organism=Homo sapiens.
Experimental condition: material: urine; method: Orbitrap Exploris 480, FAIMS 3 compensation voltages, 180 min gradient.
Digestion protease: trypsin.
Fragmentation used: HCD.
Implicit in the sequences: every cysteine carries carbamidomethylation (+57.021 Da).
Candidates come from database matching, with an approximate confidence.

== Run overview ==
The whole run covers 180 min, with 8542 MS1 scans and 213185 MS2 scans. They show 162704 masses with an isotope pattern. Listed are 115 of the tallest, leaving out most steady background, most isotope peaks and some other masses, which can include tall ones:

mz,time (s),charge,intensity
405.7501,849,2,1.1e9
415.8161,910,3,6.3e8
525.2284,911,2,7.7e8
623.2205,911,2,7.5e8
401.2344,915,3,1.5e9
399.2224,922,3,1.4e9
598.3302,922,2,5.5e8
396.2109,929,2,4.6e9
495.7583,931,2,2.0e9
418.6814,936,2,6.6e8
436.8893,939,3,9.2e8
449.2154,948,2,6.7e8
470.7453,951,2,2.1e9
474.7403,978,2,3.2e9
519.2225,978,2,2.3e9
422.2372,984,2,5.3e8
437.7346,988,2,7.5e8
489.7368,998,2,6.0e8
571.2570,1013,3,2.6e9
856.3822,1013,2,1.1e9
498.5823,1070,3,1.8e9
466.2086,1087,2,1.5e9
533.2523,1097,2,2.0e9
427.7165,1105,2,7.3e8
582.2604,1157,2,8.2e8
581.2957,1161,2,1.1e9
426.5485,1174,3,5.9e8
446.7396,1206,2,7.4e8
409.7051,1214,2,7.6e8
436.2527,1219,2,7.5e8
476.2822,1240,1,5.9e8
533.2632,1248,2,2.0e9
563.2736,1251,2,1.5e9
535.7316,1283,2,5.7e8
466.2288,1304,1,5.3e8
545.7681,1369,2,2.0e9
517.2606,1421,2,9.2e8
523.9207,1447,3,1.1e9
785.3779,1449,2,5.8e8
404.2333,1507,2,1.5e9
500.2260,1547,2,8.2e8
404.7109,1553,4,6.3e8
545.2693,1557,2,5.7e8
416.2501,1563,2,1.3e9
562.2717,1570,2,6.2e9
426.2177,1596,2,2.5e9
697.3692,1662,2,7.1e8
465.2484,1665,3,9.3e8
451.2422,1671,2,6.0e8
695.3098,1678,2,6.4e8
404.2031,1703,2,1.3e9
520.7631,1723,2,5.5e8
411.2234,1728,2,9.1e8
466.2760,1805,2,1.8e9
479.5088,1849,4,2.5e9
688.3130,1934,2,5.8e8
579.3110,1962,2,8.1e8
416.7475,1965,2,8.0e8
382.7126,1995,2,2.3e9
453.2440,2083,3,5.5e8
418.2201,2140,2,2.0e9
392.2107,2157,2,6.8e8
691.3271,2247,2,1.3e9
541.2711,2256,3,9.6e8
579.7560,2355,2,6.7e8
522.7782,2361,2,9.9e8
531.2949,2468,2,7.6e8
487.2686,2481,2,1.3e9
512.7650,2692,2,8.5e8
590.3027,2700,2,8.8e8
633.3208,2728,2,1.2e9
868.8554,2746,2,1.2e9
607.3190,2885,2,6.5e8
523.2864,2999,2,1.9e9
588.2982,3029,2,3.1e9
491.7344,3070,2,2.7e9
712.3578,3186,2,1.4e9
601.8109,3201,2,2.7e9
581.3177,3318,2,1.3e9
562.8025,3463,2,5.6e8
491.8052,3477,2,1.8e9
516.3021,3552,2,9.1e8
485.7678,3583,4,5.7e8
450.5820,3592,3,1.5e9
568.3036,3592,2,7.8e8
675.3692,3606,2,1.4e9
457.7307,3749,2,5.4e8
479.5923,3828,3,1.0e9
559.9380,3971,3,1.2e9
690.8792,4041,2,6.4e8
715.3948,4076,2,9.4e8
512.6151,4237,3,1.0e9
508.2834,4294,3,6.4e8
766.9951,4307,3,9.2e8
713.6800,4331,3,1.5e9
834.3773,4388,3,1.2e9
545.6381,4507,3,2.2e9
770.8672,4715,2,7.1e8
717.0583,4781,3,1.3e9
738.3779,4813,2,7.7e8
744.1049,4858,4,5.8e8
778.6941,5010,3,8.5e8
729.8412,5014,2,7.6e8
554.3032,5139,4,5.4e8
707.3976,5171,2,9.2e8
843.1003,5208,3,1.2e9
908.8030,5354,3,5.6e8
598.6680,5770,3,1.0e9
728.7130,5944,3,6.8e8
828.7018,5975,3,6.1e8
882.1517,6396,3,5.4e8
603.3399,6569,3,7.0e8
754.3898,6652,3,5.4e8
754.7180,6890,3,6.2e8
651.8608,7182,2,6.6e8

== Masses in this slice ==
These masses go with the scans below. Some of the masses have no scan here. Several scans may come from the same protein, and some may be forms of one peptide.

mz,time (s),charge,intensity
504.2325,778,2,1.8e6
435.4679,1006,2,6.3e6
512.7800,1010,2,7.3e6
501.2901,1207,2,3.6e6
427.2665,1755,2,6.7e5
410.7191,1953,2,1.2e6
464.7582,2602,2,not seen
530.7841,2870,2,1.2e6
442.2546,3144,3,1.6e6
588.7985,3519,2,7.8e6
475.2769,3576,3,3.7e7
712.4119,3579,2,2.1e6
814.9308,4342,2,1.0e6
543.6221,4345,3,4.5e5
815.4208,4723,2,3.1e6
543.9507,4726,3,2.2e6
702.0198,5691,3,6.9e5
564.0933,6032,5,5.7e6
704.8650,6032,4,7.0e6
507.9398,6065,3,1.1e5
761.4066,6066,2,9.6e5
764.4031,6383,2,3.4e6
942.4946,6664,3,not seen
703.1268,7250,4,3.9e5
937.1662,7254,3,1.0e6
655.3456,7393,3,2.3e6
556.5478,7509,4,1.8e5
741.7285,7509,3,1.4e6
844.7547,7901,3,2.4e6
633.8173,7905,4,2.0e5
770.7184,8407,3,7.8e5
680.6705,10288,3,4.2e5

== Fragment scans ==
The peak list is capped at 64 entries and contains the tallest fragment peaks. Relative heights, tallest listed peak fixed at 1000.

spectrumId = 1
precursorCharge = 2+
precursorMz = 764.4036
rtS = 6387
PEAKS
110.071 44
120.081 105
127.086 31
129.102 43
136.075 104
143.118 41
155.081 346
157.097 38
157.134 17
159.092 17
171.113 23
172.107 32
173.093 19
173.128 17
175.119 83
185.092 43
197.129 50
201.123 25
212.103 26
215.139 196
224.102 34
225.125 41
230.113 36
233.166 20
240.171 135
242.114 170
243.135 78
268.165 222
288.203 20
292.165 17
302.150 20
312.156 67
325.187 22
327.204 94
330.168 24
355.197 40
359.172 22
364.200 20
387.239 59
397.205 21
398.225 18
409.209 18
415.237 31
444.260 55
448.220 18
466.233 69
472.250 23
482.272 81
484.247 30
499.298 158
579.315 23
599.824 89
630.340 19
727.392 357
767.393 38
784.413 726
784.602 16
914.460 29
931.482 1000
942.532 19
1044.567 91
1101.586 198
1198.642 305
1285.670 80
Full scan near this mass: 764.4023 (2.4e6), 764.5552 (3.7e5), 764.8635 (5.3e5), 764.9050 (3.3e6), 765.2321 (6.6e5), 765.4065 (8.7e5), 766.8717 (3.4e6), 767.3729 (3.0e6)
Sequence: ELSPGIFGPMPNLR
Conf.: very strong, 99%
Annotated peaks: {"175.119": "y1", "288.203": "y2", "499.298": "y4", "630.340": "y5", "727.392": "y6", "784.413": "y7", "931.482": "y8", "1044.567": "y9", "1101.586": "y10", "1198.642": "y11", "599.824": "y11²⁺", "1285.670": "y12", "243.135": "b2", "330.168": "b3", "482.272": "y4-NH3", "767.393": "y7-NH3", "914.460": "y8-NH3", "225.125": "b2-H2O", "312.156": "b3-H2O", "409.209": "b4-H2O", "466.233": "b5-H2O", "579.315": "b6-H2O", "215.139": "a2", "127.086": "internal PG-CO", "143.118": "internal GI-CO", "155.081": "internal PG", "157.097": "internal SP-CO", "171.113": "internal GI", "173.128": "internal LS-CO", "185.092": "internal SP", "201.123": "internal LS", "212.103": "internal PN", "224.102": "internal SPG-H2O", "242.114": "internal SPG", "268.165": "internal PGI", "302.150": "internal FGP", "325.187": "internal PNL", "355.197": "internal LSPG", "415.237": "internal PGIF", "120.081": "Imm-F"}

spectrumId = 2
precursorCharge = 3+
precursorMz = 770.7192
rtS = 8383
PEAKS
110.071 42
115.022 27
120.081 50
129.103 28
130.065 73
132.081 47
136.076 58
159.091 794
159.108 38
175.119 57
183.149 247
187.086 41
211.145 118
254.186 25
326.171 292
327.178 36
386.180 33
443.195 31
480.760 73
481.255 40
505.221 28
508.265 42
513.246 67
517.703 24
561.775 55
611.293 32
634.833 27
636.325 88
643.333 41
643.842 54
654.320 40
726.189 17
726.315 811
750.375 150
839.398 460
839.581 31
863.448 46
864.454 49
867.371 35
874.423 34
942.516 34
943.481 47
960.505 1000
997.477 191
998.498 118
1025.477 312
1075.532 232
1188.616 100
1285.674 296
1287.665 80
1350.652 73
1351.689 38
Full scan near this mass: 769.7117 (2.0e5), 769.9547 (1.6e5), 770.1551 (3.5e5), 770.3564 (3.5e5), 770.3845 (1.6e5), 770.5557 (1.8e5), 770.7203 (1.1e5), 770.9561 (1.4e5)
Sequence: NRDGPADIWPLDPLNGAWFR
Conf.: very strong, 99%
Annotated peaks: {"175.119": "y1", "508.265": "y3", "636.325": "y5", "750.375": "y6", "863.448": "y7", "960.505": "y8", "480.760": "y8²⁺", "1075.532": "y9", "1188.616": "y10", "1285.674": "y11", "643.333": "y11²⁺", "386.180": "b3", "443.195": "b4", "611.293": "b6", "726.315": "b7", "839.398": "b8", "1025.477": "b9", "513.246": "b9²⁺", "561.775": "b10²⁺", "1350.652": "b12", "943.481": "y8-NH3", "634.833": "y11-NH3²⁺", "183.149": "internal PL-CO", "211.145": "internal PL", "326.171": "internal PLD", "120.081": "Imm-F", "159.091": "Imm-W", "864.454": "y7+i"}

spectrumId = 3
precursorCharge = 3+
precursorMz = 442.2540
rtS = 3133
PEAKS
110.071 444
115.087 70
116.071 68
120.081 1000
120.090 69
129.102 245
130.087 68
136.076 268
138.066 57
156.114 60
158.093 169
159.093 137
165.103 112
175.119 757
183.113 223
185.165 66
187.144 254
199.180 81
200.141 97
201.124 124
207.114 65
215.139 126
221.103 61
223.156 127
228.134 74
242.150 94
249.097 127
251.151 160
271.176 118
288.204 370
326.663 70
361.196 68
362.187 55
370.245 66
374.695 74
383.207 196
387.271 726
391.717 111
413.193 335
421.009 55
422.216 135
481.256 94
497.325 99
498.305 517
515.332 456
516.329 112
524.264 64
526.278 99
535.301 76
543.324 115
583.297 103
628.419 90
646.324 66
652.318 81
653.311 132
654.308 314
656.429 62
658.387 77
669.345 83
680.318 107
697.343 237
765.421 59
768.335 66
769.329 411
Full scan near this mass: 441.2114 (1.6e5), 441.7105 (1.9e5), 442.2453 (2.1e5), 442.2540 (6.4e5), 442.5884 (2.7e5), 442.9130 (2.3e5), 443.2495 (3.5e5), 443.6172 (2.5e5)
Sequence: FQHLGNLQVLR
Conf.: very strong, 99%
Annotated peaks: {"175.119": "y1", "288.204": "y2", "387.271": "y3", "515.332": "y4", "628.419": "y5", "413.193": "b3", "526.278": "b4", "583.297": "b5", "697.343": "b6", "158.093": "y1-NH3", "271.176": "y2-NH3", "370.245": "y3-NH3", "498.305": "y4-NH3", "680.318": "b6-NH3", "669.345": "a6", "200.141": "internal NL-CO", "223.156": "internal HL-CO", "228.134": "internal NL", "242.150": "internal LQ", "251.151": "internal HL", "422.216": "internal HLGN", "110.071": "Imm-H", "120.081": "Imm-F"}

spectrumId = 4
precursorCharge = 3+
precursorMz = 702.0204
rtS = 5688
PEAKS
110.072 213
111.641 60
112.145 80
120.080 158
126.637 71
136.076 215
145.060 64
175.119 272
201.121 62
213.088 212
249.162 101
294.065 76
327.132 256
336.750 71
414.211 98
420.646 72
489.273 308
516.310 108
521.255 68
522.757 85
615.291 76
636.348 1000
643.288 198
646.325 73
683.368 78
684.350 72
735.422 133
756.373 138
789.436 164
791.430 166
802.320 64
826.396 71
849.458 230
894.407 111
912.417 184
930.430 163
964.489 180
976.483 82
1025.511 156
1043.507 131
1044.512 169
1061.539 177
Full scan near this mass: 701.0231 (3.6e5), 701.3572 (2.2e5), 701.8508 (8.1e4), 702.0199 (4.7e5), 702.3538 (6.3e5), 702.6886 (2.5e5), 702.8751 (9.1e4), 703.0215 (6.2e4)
Sequence: LYDNHISSLPDNVFSNLR
Conf.: very strong, 99%
Annotated peaks: {"175.119": "y1", "489.273": "y4", "636.348": "y5", "735.422": "y6", "849.458": "y7", "964.489": "y8", "1061.539": "y9", "643.288": "b5", "756.373": "b6", "930.430": "b8", "1043.507": "b9", "1044.512": "y9-NH3", "522.757": "y9-NH3²⁺", "912.417": "b8-H2O", "1025.511": "b9-H2O", "249.162": "a2", "615.291": "a5", "213.088": "internal PD", "327.132": "internal PDN", "110.072": "Imm-H", "120.080": "Imm-F", "136.076": "Imm-Y"}

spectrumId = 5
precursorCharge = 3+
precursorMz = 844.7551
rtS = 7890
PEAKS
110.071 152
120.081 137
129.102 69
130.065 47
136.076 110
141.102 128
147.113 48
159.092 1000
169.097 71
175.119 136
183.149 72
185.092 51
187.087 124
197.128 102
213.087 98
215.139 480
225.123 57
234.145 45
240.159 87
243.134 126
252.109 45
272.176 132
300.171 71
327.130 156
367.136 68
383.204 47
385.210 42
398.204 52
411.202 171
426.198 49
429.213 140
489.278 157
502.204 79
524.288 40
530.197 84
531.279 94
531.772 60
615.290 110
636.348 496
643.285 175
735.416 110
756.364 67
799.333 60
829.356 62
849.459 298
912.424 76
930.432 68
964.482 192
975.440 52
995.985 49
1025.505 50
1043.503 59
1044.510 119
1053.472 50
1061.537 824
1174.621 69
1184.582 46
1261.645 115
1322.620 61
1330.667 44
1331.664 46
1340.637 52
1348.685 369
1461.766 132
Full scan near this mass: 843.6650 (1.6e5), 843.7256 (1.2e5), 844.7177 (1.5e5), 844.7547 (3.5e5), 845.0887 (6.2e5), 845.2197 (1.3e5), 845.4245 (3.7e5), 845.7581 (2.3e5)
Compared with scan 4, this peptide measures about 428.20 Da heavier. The peaks in common include scan 4's y1, y4, y5, y6, y7, y8 and y9. Moved by the same mass: scan 4's b6 to 1184.582 (b9 here).
Sequence: ELWLYDNHISSLPDNVFSNLR
Conf.: very strong, 99%
Annotated peaks: {"175.119": "y1", "489.278": "y4", "636.348": "y5", "735.416": "y6", "849.459": "y7", "964.482": "y8", "1061.537": "y9", "1174.621": "y10", "1261.645": "y11", "1348.685": "y12", "1461.766": "y13", "995.985": "y17²⁺", "243.134": "b2", "429.213": "b3", "1184.582": "b9", "1044.510": "y9-NH3", "1330.667": "y12-H2O", "1331.664": "y12-NH3", "225.123": "b2-H2O", "411.202": "b3-H2O", "524.288": "b4-H2O", "1053.472": "b8-H2O", "1340.637": "b11-H2O", "215.139": "a2", "185.092": "internal PD-CO", "213.087": "internal PD", "252.109": "internal NH", "272.176": "internal LW-CO", "300.171": "internal LW", "327.130": "internal PDN", "367.136": "internal DNH", "385.210": "internal SSLP", "426.198": "internal PDNV", "530.197": "internal YDNH", "110.071": "Imm-H", "120.081": "Imm-F", "136.076": "Imm-Y", "159.092": "Imm-W"}

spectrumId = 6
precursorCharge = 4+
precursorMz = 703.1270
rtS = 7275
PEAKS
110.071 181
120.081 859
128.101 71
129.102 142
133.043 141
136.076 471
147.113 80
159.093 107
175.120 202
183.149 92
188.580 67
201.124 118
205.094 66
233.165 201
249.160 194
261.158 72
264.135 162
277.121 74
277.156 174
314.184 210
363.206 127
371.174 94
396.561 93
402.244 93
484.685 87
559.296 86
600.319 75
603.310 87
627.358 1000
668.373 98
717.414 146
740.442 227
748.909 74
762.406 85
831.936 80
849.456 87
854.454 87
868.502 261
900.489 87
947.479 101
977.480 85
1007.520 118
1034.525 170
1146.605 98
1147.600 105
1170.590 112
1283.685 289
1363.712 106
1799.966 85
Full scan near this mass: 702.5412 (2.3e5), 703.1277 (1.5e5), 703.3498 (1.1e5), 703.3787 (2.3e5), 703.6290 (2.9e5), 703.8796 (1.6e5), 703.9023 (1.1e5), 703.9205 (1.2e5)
Sequence: LYLSNNHISQLPPSVFMQLPQLNR
Conf.: strong, 90%
Annotated peaks: {"175.120": "y1", "402.244": "y3", "627.358": "y5", "314.184": "y5²⁺", "740.442": "y6", "868.502": "y7", "1146.605": "y9", "277.156": "b2", "1170.590": "b10", "1283.685": "b11", "1363.712": "b12-NH3", "249.160": "a2", "201.124": "internal LS", "110.071": "Imm-H", "120.081": "Imm-F", "136.076": "Imm-Y", "1147.600": "y9+i"}

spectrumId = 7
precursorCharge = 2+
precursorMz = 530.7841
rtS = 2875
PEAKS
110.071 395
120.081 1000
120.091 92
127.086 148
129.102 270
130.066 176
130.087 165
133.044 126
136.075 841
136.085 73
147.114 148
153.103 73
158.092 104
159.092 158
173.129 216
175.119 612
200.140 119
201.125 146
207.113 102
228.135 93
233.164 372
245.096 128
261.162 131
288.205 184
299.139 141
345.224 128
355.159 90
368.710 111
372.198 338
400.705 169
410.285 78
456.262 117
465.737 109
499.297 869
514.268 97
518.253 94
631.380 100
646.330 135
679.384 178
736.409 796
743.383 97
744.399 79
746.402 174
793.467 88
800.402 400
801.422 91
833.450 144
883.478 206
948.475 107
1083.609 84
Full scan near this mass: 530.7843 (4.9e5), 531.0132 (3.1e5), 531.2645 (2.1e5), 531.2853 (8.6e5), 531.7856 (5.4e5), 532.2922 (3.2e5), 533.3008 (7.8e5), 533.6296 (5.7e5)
Against scan 1, this peptide measures about 467.24 Da lighter. Recurring here: scan 1's y1, y2 and y4.
Sequence: IFGPM[Oxidation]PNLR
Conf.: very strong, 99%
Annotated peaks: {"175.119": "y1", "288.205": "y2", "499.297": "y4", "646.330": "y5", "743.383": "y6", "372.198": "y6²⁺", "800.402": "y7", "400.705": "y7²⁺", "261.162": "b2", "158.092": "y1-NH3", "679.384": "y6-CH4SO", "736.409": "y7-CH4SO", "368.710": "y7-CH4SO²⁺", "883.478": "y8-CH4SO", "465.737": "y8-NH3²⁺", "233.164": "a2", "200.140": "internal NL-CO", "228.135": "internal NL", "245.096": "internal PM[Oxidation]", "120.081": "Imm-F"}

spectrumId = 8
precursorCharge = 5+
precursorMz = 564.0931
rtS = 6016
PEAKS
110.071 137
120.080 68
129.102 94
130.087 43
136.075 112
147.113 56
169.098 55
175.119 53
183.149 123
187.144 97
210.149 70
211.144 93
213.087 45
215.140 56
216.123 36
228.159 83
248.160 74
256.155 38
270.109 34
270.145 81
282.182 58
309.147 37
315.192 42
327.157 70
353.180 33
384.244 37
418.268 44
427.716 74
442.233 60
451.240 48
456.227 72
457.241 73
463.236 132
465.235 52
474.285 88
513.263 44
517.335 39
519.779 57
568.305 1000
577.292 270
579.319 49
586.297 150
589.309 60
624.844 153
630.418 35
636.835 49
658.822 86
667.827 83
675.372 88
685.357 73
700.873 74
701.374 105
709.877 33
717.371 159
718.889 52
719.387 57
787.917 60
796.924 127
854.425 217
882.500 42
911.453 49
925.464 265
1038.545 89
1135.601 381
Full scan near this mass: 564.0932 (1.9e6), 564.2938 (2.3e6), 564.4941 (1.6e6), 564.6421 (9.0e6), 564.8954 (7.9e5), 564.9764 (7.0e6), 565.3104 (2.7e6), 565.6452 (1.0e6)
Sequence: ELQLHGNHLEYIPDGAFDHLVGLTK
Conf.: very strong, 99%
Annotated peaks: {"147.113": "y1", "248.160": "y2", "418.268": "y4", "517.335": "y5", "630.418": "y6", "384.244": "y7²⁺", "882.500": "y8", "579.319": "y11²⁺", "636.835": "y12²⁺", "685.357": "y13²⁺", "457.241": "y13³⁺", "465.235": "b8²⁺", "586.297": "b10²⁺", "667.827": "b11²⁺", "129.102": "y1-H2O", "130.087": "y1-NH3", "353.180": "b3-H2O", "911.453": "b8-H2O", "456.227": "b8-H2O²⁺", "513.263": "b9-NH3²⁺", "577.292": "b10-H2O²⁺", "658.822": "b11-H2O²⁺", "215.140": "a2", "270.109": "internal PDG", "110.071": "Imm-H", "120.080": "Imm-F", "136.075": "Imm-Y"}

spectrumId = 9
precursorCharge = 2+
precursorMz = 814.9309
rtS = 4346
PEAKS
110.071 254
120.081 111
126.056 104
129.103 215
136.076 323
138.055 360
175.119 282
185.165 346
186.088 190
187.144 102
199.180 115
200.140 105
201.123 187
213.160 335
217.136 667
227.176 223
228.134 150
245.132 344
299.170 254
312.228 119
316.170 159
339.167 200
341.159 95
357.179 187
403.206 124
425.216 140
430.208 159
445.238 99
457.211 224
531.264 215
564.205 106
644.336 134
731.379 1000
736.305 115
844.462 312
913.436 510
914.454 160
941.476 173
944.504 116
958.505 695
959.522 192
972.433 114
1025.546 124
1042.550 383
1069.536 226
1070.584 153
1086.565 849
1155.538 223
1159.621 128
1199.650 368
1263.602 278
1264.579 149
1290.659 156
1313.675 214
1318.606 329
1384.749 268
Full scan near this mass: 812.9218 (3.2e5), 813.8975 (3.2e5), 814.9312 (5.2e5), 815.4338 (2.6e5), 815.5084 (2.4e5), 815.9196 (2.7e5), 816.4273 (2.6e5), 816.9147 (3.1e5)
Sequence: MLANLQNISLQNNR
Conf.: very strong, 99%
Annotated peaks: {"175.119": "y1", "403.206": "y3", "531.264": "y4", "731.379": "y6", "844.462": "y7", "958.505": "y8", "1086.565": "y9", "1199.650": "y10", "1313.675": "y11", "1384.749": "y12", "245.132": "b2", "316.170": "b3", "430.208": "b4", "941.476": "y8-NH3", "1069.536": "y9-NH3", "217.136": "a2", "186.088": "internal AN", "200.140": "internal NL-CO", "201.123": "internal IS", "228.134": "internal NL", "299.170": "internal LAN"}

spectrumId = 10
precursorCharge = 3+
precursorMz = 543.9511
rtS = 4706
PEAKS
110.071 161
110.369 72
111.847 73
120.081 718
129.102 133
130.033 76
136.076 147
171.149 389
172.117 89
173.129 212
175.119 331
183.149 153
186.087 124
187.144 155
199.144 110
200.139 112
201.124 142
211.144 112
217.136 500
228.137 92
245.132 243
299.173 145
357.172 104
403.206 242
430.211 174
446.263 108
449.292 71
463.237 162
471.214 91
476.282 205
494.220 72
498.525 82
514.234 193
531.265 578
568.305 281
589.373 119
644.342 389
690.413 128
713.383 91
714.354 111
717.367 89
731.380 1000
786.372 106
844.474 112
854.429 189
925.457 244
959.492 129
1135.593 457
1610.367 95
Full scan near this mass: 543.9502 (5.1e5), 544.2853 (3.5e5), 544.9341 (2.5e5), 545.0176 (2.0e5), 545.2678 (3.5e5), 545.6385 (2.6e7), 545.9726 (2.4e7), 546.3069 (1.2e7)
Against scan 9, the neutral mass is about 0.98 Da heavier. Recurring here: scan 9's b2, b4, y1, y3, y4, y6 and y7. Shifted by that mass: scan 9's y8 to 959.492.
Sequence: MLANLQN[Deamidated]ISLQNNR
Conf.: strong, 90%
Annotated peaks: {"175.119": "y1", "403.206": "y3", "531.265": "y4", "644.342": "y5", "731.380": "y6", "844.474": "y7", "959.492": "y8", "245.132": "b2", "430.211": "b4", "786.372": "b7", "514.234": "y4-NH3", "714.354": "y6-NH3", "217.136": "a2", "173.129": "internal IS-CO", "186.087": "internal AN", "201.124": "internal IS", "299.173": "internal LAN"}

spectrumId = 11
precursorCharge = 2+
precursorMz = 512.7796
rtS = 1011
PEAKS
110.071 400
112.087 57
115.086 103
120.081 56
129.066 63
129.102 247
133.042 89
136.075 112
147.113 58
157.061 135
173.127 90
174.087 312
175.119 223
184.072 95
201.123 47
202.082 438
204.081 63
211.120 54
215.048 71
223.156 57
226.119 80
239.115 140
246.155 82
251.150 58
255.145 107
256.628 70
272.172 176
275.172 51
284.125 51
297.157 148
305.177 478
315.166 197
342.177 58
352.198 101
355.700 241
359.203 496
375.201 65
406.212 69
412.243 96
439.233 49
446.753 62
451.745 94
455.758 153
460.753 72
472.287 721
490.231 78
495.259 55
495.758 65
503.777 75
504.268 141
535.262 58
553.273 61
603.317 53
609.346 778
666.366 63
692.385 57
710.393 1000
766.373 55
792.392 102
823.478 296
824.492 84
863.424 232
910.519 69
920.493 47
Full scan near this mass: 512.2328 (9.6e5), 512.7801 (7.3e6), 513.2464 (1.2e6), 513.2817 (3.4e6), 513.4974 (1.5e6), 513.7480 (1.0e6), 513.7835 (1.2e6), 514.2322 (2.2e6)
Sequence: NSLTHISPR
Conf.: very strong, 99%
Annotated peaks: {"175.119": "y1", "272.172": "y2", "359.203": "y3", "472.287": "y4", "609.346": "y5", "305.177": "y5²⁺", "710.393": "y6", "355.700": "y6²⁺", "823.478": "y7", "412.243": "y7²⁺", "455.758": "y8²⁺", "202.082": "b2", "315.166": "b3", "553.273": "b5", "255.145": "y2-NH3", "342.177": "y3-NH3", "692.385": "y6-H2O", "446.753": "y8-H2O²⁺", "184.072": "b2-H2O", "297.157": "b3-H2O", "535.262": "b5-H2O", "174.087": "a2", "503.777": "precursor-H2O²⁺", "504.268": "precursor-NH3²⁺", "173.127": "internal SL-CO", "201.123": "internal SL", "211.120": "internal TH-CO", "223.156": "internal HI-CO", "239.115": "internal TH", "251.150": "internal HI", "352.198": "internal LTH", "439.233": "internal SLTH", "110.071": "Imm-H", "112.087": "Imm-R-NH3"}

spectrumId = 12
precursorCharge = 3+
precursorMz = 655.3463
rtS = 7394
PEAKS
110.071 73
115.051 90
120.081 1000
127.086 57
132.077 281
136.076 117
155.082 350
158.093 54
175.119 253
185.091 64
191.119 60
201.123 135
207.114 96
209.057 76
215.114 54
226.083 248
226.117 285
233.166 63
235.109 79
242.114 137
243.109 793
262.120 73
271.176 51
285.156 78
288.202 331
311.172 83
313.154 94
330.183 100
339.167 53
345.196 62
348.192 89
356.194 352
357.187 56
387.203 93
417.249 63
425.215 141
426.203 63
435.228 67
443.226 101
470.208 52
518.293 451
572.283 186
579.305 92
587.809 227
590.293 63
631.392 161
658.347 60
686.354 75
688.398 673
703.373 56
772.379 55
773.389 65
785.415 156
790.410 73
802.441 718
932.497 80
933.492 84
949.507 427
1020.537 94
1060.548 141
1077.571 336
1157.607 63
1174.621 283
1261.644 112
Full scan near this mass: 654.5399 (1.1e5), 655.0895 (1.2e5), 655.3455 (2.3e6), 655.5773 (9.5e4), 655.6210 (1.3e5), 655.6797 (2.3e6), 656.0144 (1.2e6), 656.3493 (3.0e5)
Sequence: NQISFISPGAFNGLTELR
Conf.: very strong, 99%
Annotated peaks: {"175.119": "y1", "288.202": "y2", "417.249": "y3", "518.293": "y4", "688.398": "y6", "802.441": "y7", "949.507": "y8", "1020.537": "y9", "1077.571": "y10", "1174.621": "y11", "587.809": "y11²⁺", "1261.644": "y12", "243.109": "b2", "356.194": "b3", "443.226": "b4", "590.293": "b5", "703.373": "b6", "790.410": "b7", "158.093": "y1-NH3", "271.176": "y2-NH3", "785.415": "y7-NH3", "932.497": "y8-NH3", "1060.548": "y10-NH3", "1157.607": "y11-NH3", "579.305": "y11-NH3²⁺", "226.083": "b2-NH3", "339.167": "b3-NH3", "425.215": "b4-H2O", "426.203": "b4-NH3", "572.283": "b5-H2O", "686.354": "b6-NH3", "773.389": "b7-NH3", "215.114": "a2", "127.086": "internal PG-CO", "155.082": "internal PG", "185.091": "internal SP", "201.123": "internal IS", "207.114": "internal SF-CO", "226.117": "internal PGA", "235.109": "internal SF", "242.114": "internal SPG", "262.120": "internal FN", "285.156": "internal NGL", "330.183": "internal ISF-H2O", "348.192": "internal ISF", "120.081": "Imm-F"}

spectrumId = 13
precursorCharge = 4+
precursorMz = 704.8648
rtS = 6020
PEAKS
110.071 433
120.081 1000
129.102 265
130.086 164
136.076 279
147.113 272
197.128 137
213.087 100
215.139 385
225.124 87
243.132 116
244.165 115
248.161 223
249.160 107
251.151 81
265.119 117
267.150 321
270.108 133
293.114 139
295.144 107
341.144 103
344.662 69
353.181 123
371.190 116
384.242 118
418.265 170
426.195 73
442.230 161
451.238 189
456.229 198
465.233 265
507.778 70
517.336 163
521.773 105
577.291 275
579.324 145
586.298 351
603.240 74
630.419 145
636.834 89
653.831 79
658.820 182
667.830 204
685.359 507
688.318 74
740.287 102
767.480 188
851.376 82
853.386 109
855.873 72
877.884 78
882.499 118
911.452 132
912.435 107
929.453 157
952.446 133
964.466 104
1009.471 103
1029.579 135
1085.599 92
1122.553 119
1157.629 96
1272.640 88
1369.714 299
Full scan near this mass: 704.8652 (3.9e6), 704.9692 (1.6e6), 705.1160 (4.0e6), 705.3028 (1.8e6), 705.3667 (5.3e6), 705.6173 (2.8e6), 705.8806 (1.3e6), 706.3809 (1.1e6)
The same neutral mass as scan 8, at another charge and at about the same time. The peaks in common include scan 8's y4, y5, y6, y7²⁺, y8, y11²⁺, y12²⁺ and y13²⁺.
Sequence: ELQLHGNHLEYIPDGAFDHLVGLTK
Conf.: very strong, 99%
Annotated peaks: {"147.113": "y1", "248.161": "y2", "418.265": "y4", "517.336": "y5", "630.419": "y6", "767.480": "y7", "384.242": "y7²⁺", "882.499": "y8", "1029.579": "y9", "1157.629": "y11", "579.324": "y11²⁺", "1272.640": "y12", "636.834": "y12²⁺", "1369.714": "y13", "685.359": "y13²⁺", "243.132": "b2", "371.190": "b3", "929.453": "b8", "465.233": "b8²⁺", "521.773": "b9²⁺", "586.298": "b10²⁺", "667.830": "b11²⁺", "129.102": "y1-H2O", "130.086": "y1-NH3", "225.124": "b2-H2O", "353.181": "b3-H2O", "911.452": "b8-H2O", "912.435": "b8-NH3", "456.229": "b8-H2O²⁺", "577.291": "b10-H2O²⁺", "658.820": "b11-H2O²⁺", "215.139": "a2", "213.087": "internal PD", "251.151": "internal LH", "265.119": "internal EY-CO", "270.108": "internal PDG", "293.114": "internal EY", "341.144": "internal PDGA", "603.240": "internal PDGAFD", "110.071": "Imm-H", "120.081": "Imm-F", "136.076": "Imm-Y"}

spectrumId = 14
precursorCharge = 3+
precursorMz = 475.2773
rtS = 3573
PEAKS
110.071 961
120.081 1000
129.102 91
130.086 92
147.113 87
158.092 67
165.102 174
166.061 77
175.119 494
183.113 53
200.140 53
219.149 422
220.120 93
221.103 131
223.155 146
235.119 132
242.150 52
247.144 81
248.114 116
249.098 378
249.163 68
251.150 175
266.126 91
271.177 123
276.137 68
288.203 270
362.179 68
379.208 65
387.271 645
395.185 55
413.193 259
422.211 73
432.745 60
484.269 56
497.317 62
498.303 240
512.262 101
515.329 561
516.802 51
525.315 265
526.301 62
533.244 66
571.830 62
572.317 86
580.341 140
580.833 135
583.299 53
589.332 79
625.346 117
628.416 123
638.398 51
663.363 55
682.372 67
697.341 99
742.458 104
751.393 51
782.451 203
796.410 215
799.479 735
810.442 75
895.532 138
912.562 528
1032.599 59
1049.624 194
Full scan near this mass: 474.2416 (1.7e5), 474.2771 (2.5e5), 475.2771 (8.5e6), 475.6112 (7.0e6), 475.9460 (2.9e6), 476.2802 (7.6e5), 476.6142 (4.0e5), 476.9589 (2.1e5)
Relative to scan 3, the neutral mass is about 99.07 Da heavier. The peaks in common include scan 3's y1, y2, y3, y4 and y5. Moved by the same mass: that scan's b3 to 512.262 (b4 here), b4 to 625.346 (b5 here), b5 to 682.372 (b6 here), b6 to 796.410 (b7 here).
Sequence: VFQHLGNLQVLR
Conf.: very strong, 99%
Annotated peaks: {"175.119": "y1", "288.203": "y2", "387.271": "y3", "515.329": "y4", "628.416": "y5", "742.458": "y6", "799.479": "y7", "912.562": "y8", "1049.624": "y9", "525.315": "y9²⁺", "247.144": "b2", "512.262": "b4", "625.346": "b5", "682.372": "b6", "796.410": "b7", "158.092": "y1-NH3", "271.177": "y2-NH3", "497.317": "y4-H2O", "498.303": "y4-NH3", "782.451": "y7-NH3", "895.532": "y8-NH3", "1032.599": "y9-NH3", "516.802": "y9-NH3²⁺", "580.833": "y10-NH3²⁺", "219.149": "a2", "484.269": "a4", "223.155": "internal HL-CO", "242.150": "internal LQ", "251.150": "internal HL", "266.126": "internal QH", "276.137": "internal FQ", "379.208": "internal QHL", "413.193": "internal FQH", "422.211": "internal HLGN", "110.071": "Imm-H", "120.081": "Imm-F"}

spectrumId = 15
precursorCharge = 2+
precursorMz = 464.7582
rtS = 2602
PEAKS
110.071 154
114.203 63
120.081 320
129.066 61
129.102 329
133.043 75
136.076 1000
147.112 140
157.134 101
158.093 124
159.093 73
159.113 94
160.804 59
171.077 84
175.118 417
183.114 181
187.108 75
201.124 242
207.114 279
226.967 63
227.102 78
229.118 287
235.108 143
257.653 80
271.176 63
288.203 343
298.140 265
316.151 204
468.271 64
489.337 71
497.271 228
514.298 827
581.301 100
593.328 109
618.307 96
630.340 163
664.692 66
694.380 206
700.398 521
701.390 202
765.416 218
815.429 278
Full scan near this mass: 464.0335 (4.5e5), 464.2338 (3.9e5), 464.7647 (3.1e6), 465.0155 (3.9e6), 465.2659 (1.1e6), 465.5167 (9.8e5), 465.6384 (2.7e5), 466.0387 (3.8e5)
Sequence: LDSVPELR
Conf.: very strong, 99%
Annotated peaks: {"175.118": "y1", "288.203": "y2", "514.298": "y4", "257.653": "y4²⁺", "700.398": "y6", "815.429": "y7", "229.118": "b2", "316.151": "b3", "158.093": "y1-NH3", "271.176": "y2-NH3", "497.271": "y4-NH3", "298.140": "b3-H2O", "201.124": "a2", "159.113": "internal SV-CO", "187.108": "internal SV", "227.102": "internal PE"}

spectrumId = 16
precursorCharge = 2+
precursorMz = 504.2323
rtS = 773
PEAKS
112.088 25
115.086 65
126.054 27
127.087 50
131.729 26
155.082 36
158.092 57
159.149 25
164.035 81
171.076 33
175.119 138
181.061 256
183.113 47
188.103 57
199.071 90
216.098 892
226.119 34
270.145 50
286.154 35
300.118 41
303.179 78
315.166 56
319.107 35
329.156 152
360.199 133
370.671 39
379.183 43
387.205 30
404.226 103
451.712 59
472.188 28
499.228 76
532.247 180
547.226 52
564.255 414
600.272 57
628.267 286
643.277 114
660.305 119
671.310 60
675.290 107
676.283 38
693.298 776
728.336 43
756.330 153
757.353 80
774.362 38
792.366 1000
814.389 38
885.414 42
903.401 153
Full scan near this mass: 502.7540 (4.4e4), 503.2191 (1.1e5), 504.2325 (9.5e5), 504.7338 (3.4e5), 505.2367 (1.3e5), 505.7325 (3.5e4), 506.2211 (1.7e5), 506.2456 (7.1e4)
Sequence: SQVECTGAR
Conf.: very strong, 99%
Annotated peaks: {"175.119": "y1", "303.179": "y3", "404.226": "y4", "564.255": "y5", "693.298": "y6", "792.366": "y7", "216.098": "b2", "315.166": "b3", "158.092": "y1-NH3", "286.154": "y3-NH3", "547.226": "y5-NH3", "675.290": "y6-H2O", "774.362": "y7-H2O", "903.401": "y8-NH3", "451.712": "y8-H2O²⁺", "199.071": "b2-NH3", "188.103": "a2", "319.107": "internal CTG", "112.088": "Imm-R-NH3"}

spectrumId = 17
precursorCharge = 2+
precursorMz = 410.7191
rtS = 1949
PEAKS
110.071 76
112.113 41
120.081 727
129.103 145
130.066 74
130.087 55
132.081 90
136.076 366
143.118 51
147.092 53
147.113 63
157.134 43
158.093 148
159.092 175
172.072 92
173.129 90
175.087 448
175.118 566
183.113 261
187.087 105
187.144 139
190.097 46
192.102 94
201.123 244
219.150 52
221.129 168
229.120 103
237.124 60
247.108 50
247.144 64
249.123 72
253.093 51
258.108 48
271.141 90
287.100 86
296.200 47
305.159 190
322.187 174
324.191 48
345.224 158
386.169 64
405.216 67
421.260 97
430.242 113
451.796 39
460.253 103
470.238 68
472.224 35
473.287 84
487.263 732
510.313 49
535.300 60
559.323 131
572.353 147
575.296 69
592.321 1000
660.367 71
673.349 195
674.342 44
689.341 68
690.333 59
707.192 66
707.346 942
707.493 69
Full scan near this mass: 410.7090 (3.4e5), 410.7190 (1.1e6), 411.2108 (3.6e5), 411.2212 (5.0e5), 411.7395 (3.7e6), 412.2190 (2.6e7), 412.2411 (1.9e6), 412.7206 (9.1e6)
Sequence: LDGNVFR
Conf.: very strong, 99%
Annotated peaks: {"175.118": "y1", "322.187": "y2", "421.260": "y3", "535.300": "y4", "592.321": "y5", "707.346": "y6", "229.120": "b2", "158.093": "y1-NH3", "305.159": "y2-NH3", "575.296": "y5-NH3", "689.341": "y6-H2O", "690.333": "y6-NH3", "201.123": "a2", "172.072": "internal GN", "219.150": "internal VF-CO", "247.144": "internal VF", "271.141": "internal GNV", "287.100": "internal DGN", "386.169": "internal DGNV", "120.081": "Imm-F"}

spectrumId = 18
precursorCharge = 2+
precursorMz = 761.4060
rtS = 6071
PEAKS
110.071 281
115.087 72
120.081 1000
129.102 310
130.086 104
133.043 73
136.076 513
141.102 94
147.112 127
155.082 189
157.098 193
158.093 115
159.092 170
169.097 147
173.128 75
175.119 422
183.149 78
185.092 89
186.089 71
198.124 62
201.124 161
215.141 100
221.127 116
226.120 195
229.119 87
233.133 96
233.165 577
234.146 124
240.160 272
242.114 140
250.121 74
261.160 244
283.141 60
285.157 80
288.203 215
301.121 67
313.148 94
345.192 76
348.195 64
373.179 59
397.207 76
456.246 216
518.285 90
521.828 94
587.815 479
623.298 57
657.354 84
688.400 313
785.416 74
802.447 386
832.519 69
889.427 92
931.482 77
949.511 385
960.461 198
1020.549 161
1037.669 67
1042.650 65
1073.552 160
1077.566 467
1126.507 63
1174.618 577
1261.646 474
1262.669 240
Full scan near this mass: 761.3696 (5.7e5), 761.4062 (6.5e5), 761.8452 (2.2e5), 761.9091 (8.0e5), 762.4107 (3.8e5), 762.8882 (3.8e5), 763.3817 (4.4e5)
Against scan 12, the neutral mass is about 442.22 Da lighter. Recurring here: scan 12's y6, y7, y8, y9, y10, y11, y11²⁺ and y12. Moved by the same mass: scan 12's b6 to 261.160 (b2 here), b7 to 348.195 (b3 here).
Sequence: FISPGAFNGLTELR
Conf.: very strong, 99%
Annotated peaks: {"175.119": "y1", "288.203": "y2", "518.285": "y4", "688.400": "y6", "802.447": "y7", "949.511": "y8", "1020.549": "y9", "1077.566": "y10", "1174.618": "y11", "587.815": "y11²⁺", "1261.646": "y12", "261.160": "b2", "348.195": "b3", "158.093": "y1-NH3", "785.416": "y7-NH3", "233.165": "a2", "155.082": "internal PG", "157.098": "internal SP-CO", "173.128": "internal IS-CO", "185.092": "internal SP", "201.124": "internal IS", "215.141": "internal LT", "226.120": "internal PGA", "242.114": "internal SPG", "285.157": "internal NGL", "313.148": "internal SPGA", "120.081": "Imm-F"}

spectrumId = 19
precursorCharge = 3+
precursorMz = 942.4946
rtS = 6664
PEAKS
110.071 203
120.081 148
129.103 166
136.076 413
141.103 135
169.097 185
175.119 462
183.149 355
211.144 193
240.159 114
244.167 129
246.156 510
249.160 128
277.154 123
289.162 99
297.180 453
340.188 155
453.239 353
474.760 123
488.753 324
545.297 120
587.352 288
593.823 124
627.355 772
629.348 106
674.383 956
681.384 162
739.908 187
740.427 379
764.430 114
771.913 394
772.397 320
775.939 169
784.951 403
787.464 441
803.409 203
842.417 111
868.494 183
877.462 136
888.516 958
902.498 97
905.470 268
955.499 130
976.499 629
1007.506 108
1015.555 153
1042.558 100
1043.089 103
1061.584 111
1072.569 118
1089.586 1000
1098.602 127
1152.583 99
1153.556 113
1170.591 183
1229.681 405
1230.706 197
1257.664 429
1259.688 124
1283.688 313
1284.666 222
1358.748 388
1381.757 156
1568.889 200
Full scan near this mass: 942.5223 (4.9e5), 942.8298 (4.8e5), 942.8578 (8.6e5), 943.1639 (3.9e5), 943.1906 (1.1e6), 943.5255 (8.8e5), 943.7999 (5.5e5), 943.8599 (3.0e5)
Against scan 6, the neutral mass is about 15.98 Da heavier. The peaks in common include scan 6's b2, b10, b11, y1, y5, y6 and y7.
Sequence: LYLSNNHISQLPPSVFM[Oxidation]QLPQLNR
Conf.: strong, 90%
Annotated peaks: {"175.119": "y1", "289.162": "y2", "627.355": "y5", "740.427": "y6", "868.494": "y7", "771.913": "y13²⁺", "277.154": "b2", "842.417": "b7", "955.499": "b8", "1170.591": "b10", "1283.688": "b11", "1098.602": "y9-CH4SO", "1381.757": "y12-CH4SO", "739.908": "y13-CH4SO²⁺", "1152.583": "b10-H2O", "1153.556": "b10-NH3", "249.160": "a2", "110.071": "Imm-H", "120.081": "Imm-F", "136.076": "Imm-Y"}

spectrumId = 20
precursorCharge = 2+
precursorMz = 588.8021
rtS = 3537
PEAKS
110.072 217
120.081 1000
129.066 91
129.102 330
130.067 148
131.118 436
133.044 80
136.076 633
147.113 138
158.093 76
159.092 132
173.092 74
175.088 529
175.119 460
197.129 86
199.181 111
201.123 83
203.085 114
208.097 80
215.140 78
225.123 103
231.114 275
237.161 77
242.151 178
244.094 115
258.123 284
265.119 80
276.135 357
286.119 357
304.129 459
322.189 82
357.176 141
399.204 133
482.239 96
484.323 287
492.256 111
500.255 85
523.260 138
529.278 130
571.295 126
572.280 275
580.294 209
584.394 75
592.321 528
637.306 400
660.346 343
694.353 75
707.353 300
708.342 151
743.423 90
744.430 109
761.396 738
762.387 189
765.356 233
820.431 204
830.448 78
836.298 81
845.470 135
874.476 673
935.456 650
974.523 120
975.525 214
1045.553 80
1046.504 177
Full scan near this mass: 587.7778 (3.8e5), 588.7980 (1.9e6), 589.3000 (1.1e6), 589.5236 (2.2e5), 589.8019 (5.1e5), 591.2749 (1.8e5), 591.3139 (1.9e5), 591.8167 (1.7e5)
Relative to scan 17, the neutral mass is about 356.17 Da heavier. Shared peaks include that scan's y1, y2, y5 and y6.
Sequence: LQDLDGNVFR
Conf.: very strong, 99%
Annotated peaks: {"175.119": "y1", "322.189": "y2", "592.321": "y5", "707.353": "y6", "820.431": "y7", "935.456": "y8", "242.151": "b2", "357.176": "b3", "158.093": "y1-NH3", "1046.504": "y9-NH3", "523.260": "y9-H2O²⁺", "225.123": "b2-NH3", "580.294": "precursor-NH3²⁺", "120.081": "Imm-F"}

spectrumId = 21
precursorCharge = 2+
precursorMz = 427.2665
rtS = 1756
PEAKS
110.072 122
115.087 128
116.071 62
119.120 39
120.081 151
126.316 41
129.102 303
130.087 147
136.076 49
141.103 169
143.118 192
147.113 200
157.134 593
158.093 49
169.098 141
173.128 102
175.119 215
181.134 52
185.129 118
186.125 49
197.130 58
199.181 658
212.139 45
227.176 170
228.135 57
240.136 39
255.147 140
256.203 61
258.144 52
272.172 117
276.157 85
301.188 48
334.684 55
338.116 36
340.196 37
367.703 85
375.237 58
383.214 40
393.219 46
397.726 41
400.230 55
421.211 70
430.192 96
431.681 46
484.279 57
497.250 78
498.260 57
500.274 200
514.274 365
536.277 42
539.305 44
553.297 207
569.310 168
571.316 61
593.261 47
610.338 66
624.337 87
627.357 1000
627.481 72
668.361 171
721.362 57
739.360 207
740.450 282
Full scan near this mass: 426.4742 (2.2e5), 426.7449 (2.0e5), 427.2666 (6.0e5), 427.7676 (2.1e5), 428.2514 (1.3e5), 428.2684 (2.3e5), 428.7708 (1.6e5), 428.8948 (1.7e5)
Sequence: LLLNQPR
Conf.: very strong, 99%
Annotated peaks: {"175.119": "y1", "272.172": "y2", "400.230": "y3", "514.274": "y4", "627.357": "y5", "227.176": "b2", "158.093": "y1-NH3", "255.147": "y2-NH3", "497.250": "y4-NH3", "199.181": "a2"}

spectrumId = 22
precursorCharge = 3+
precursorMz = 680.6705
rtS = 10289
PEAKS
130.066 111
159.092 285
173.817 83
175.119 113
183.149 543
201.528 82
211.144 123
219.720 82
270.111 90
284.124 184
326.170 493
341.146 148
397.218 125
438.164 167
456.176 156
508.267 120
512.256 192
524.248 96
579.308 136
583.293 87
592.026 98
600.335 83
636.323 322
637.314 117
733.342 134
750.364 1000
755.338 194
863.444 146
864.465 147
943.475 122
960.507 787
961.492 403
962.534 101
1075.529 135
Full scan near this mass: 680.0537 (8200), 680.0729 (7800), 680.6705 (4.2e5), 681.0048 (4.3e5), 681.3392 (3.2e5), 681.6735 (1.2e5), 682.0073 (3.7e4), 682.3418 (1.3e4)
Against scan 2, the neutral mass is about 270.15 Da lighter. Recurring here: scan 2's y1, y3, y5, y6, y7, y8 and y9. Moved by the same mass: that scan's b6 to 341.146 (b4 here), b7 to 456.176 (b5 here), b9 to 755.338 (b7 here).
Sequence: DGPADIWPLDPLNGAWFR
Conf.: very strong, 99%
Annotated peaks: {"175.119": "y1", "508.267": "y3", "579.308": "y4", "636.323": "y5", "750.364": "y6", "863.444": "y7", "960.507": "y8", "1075.529": "y9", "270.111": "b3", "341.146": "b4", "456.176": "b5", "755.338": "b7", "733.342": "y6-NH3", "943.475": "y8-NH3", "438.164": "b5-H2O", "183.149": "internal PL-CO", "211.144": "internal PL", "284.124": "internal PAD", "326.170": "internal PLD", "159.092": "Imm-W"}

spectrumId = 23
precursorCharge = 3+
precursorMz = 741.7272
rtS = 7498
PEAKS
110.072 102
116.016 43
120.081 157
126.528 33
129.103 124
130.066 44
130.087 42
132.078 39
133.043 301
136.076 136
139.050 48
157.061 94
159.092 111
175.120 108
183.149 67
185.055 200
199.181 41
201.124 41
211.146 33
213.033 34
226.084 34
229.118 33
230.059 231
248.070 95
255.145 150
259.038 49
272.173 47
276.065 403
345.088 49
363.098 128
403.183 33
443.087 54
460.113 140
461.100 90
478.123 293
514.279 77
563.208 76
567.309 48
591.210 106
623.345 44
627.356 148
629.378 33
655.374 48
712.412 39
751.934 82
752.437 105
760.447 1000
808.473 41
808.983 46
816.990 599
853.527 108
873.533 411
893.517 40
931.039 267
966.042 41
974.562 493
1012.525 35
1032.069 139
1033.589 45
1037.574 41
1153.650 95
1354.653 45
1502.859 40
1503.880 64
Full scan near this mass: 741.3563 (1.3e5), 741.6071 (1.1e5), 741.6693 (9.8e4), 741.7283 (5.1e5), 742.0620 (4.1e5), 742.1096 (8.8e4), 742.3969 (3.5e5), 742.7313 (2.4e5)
Compared with scan 21, this peptide measures about 1369.64 Da heavier. Shared peaks include scan 21's y1, y2, y4 and y5.
Sequence: CDSDILPLRNWLLLNQPR
Conf.: very strong, 99%
Annotated peaks: {"175.120": "y1", "272.173": "y2", "514.279": "y4", "627.356": "y5", "853.527": "y7", "1153.650": "y9", "655.374": "y10²⁺", "760.447": "y12²⁺", "816.990": "y13²⁺", "873.533": "y14²⁺", "931.039": "y15²⁺", "974.562": "y16²⁺", "1032.069": "y17²⁺", "276.065": "b2", "363.098": "b3", "478.123": "b4", "591.210": "b5", "255.145": "y2-NH3", "1502.859": "y12-NH3", "751.934": "y12-NH3²⁺", "808.473": "y13-NH3²⁺", "966.042": "y16-NH3²⁺", "345.088": "b3-H2O", "460.113": "b4-H2O", "133.043": "a1", "248.070": "a2", "183.149": "internal LP-CO", "201.124": "internal DI-CO", "211.146": "internal LP", "229.118": "internal DI", "159.092": "Imm-W", "752.437": "y12-NH3²⁺+i"}

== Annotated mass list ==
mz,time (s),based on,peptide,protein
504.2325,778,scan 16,SQVECTGAR,LRRC15
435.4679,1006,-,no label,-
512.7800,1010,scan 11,NSLTHISPR,LRRC15
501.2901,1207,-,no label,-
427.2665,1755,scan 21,LLLNQPR,LRRC15
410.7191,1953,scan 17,LDGNVFR,LRRC15
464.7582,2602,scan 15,LDSVPELR,NAAA
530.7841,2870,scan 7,IFGPM[Oxidation]PNLR,LRRC15
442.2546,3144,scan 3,FQHLGNLQVLR,LRRC15
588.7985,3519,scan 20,LQDLDGNVFR,LRRC15
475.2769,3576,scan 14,VFQHLGNLQVLR,LRRC15
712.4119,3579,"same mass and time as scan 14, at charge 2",VFQHLGNLQVLR,LRRC15
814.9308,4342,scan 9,MLANLQNISLQNNR,LRRC15
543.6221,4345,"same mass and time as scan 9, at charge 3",MLANLQNISLQNNR,LRRC15
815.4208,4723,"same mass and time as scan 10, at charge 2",MLANLQN[Deamidated]ISLQNNR,LRRC15
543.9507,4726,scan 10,MLANLQN[Deamidated]ISLQNNR,LRRC15
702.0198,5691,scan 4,LYDNHISSLPDNVFSNLR,LRRC15
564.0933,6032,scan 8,ELQLHGNHLEYIPDGAFDHLVGLTK,LRRC15
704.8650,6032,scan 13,ELQLHGNHLEYIPDGAFDHLVGLTK,LRRC15
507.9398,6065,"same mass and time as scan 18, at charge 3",FISPGAFNGLTELR,LRRC15
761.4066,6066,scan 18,FISPGAFNGLTELR,LRRC15
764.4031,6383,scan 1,ELSPGIFGPMPNLR,LRRC15
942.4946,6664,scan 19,LYLSNNHISQLPPSVFM[Oxidation]QLPQLNR,LRRC15
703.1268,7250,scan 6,LYLSNNHISQLPPSVFMQLPQLNR,LRRC15
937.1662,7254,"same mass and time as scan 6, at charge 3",LYLSNNHISQLPPSVFMQLPQLNR,LRRC15
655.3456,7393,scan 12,NQISFISPGAFNGLTELR,LRRC15
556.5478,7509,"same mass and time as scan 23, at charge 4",CDSDILPLRNWLLLNQPR,LRRC15
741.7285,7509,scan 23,CDSDILPLRNWLLLNQPR,LRRC15
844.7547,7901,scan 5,ELWLYDNHISSLPDNVFSNLR,LRRC15
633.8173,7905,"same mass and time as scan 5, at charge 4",ELWLYDNHISSLPDNVFSNLR,LRRC15
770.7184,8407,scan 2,NRDGPADIWPLDPLNGAWFR,NAAA
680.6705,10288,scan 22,DGPADIWPLDPLNGAWFR,NAAA

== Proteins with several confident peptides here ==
- Scans 1, 3, 4, 5, 6, 7, 8, 9, 10, 11, 12, 13, 14, 16, 17, 18, 19, 20, 21 and 23: 17 peptides of Leucine-rich repeat-containing protein 15 (LRRC15, Q8TF66). These scans cover residues 35-43, 153-177, 183-203, 250-273, 283-317, 327-344, 353-376 and 427-444 of its 581 residues.
- Scans 2, 15 and 22: 3 peptides of N-acylethanolamine-hydrolyzing acid amidase (NAAA, Q02083). These scans cover residues 40-47 and 264-283 of its 359 residues.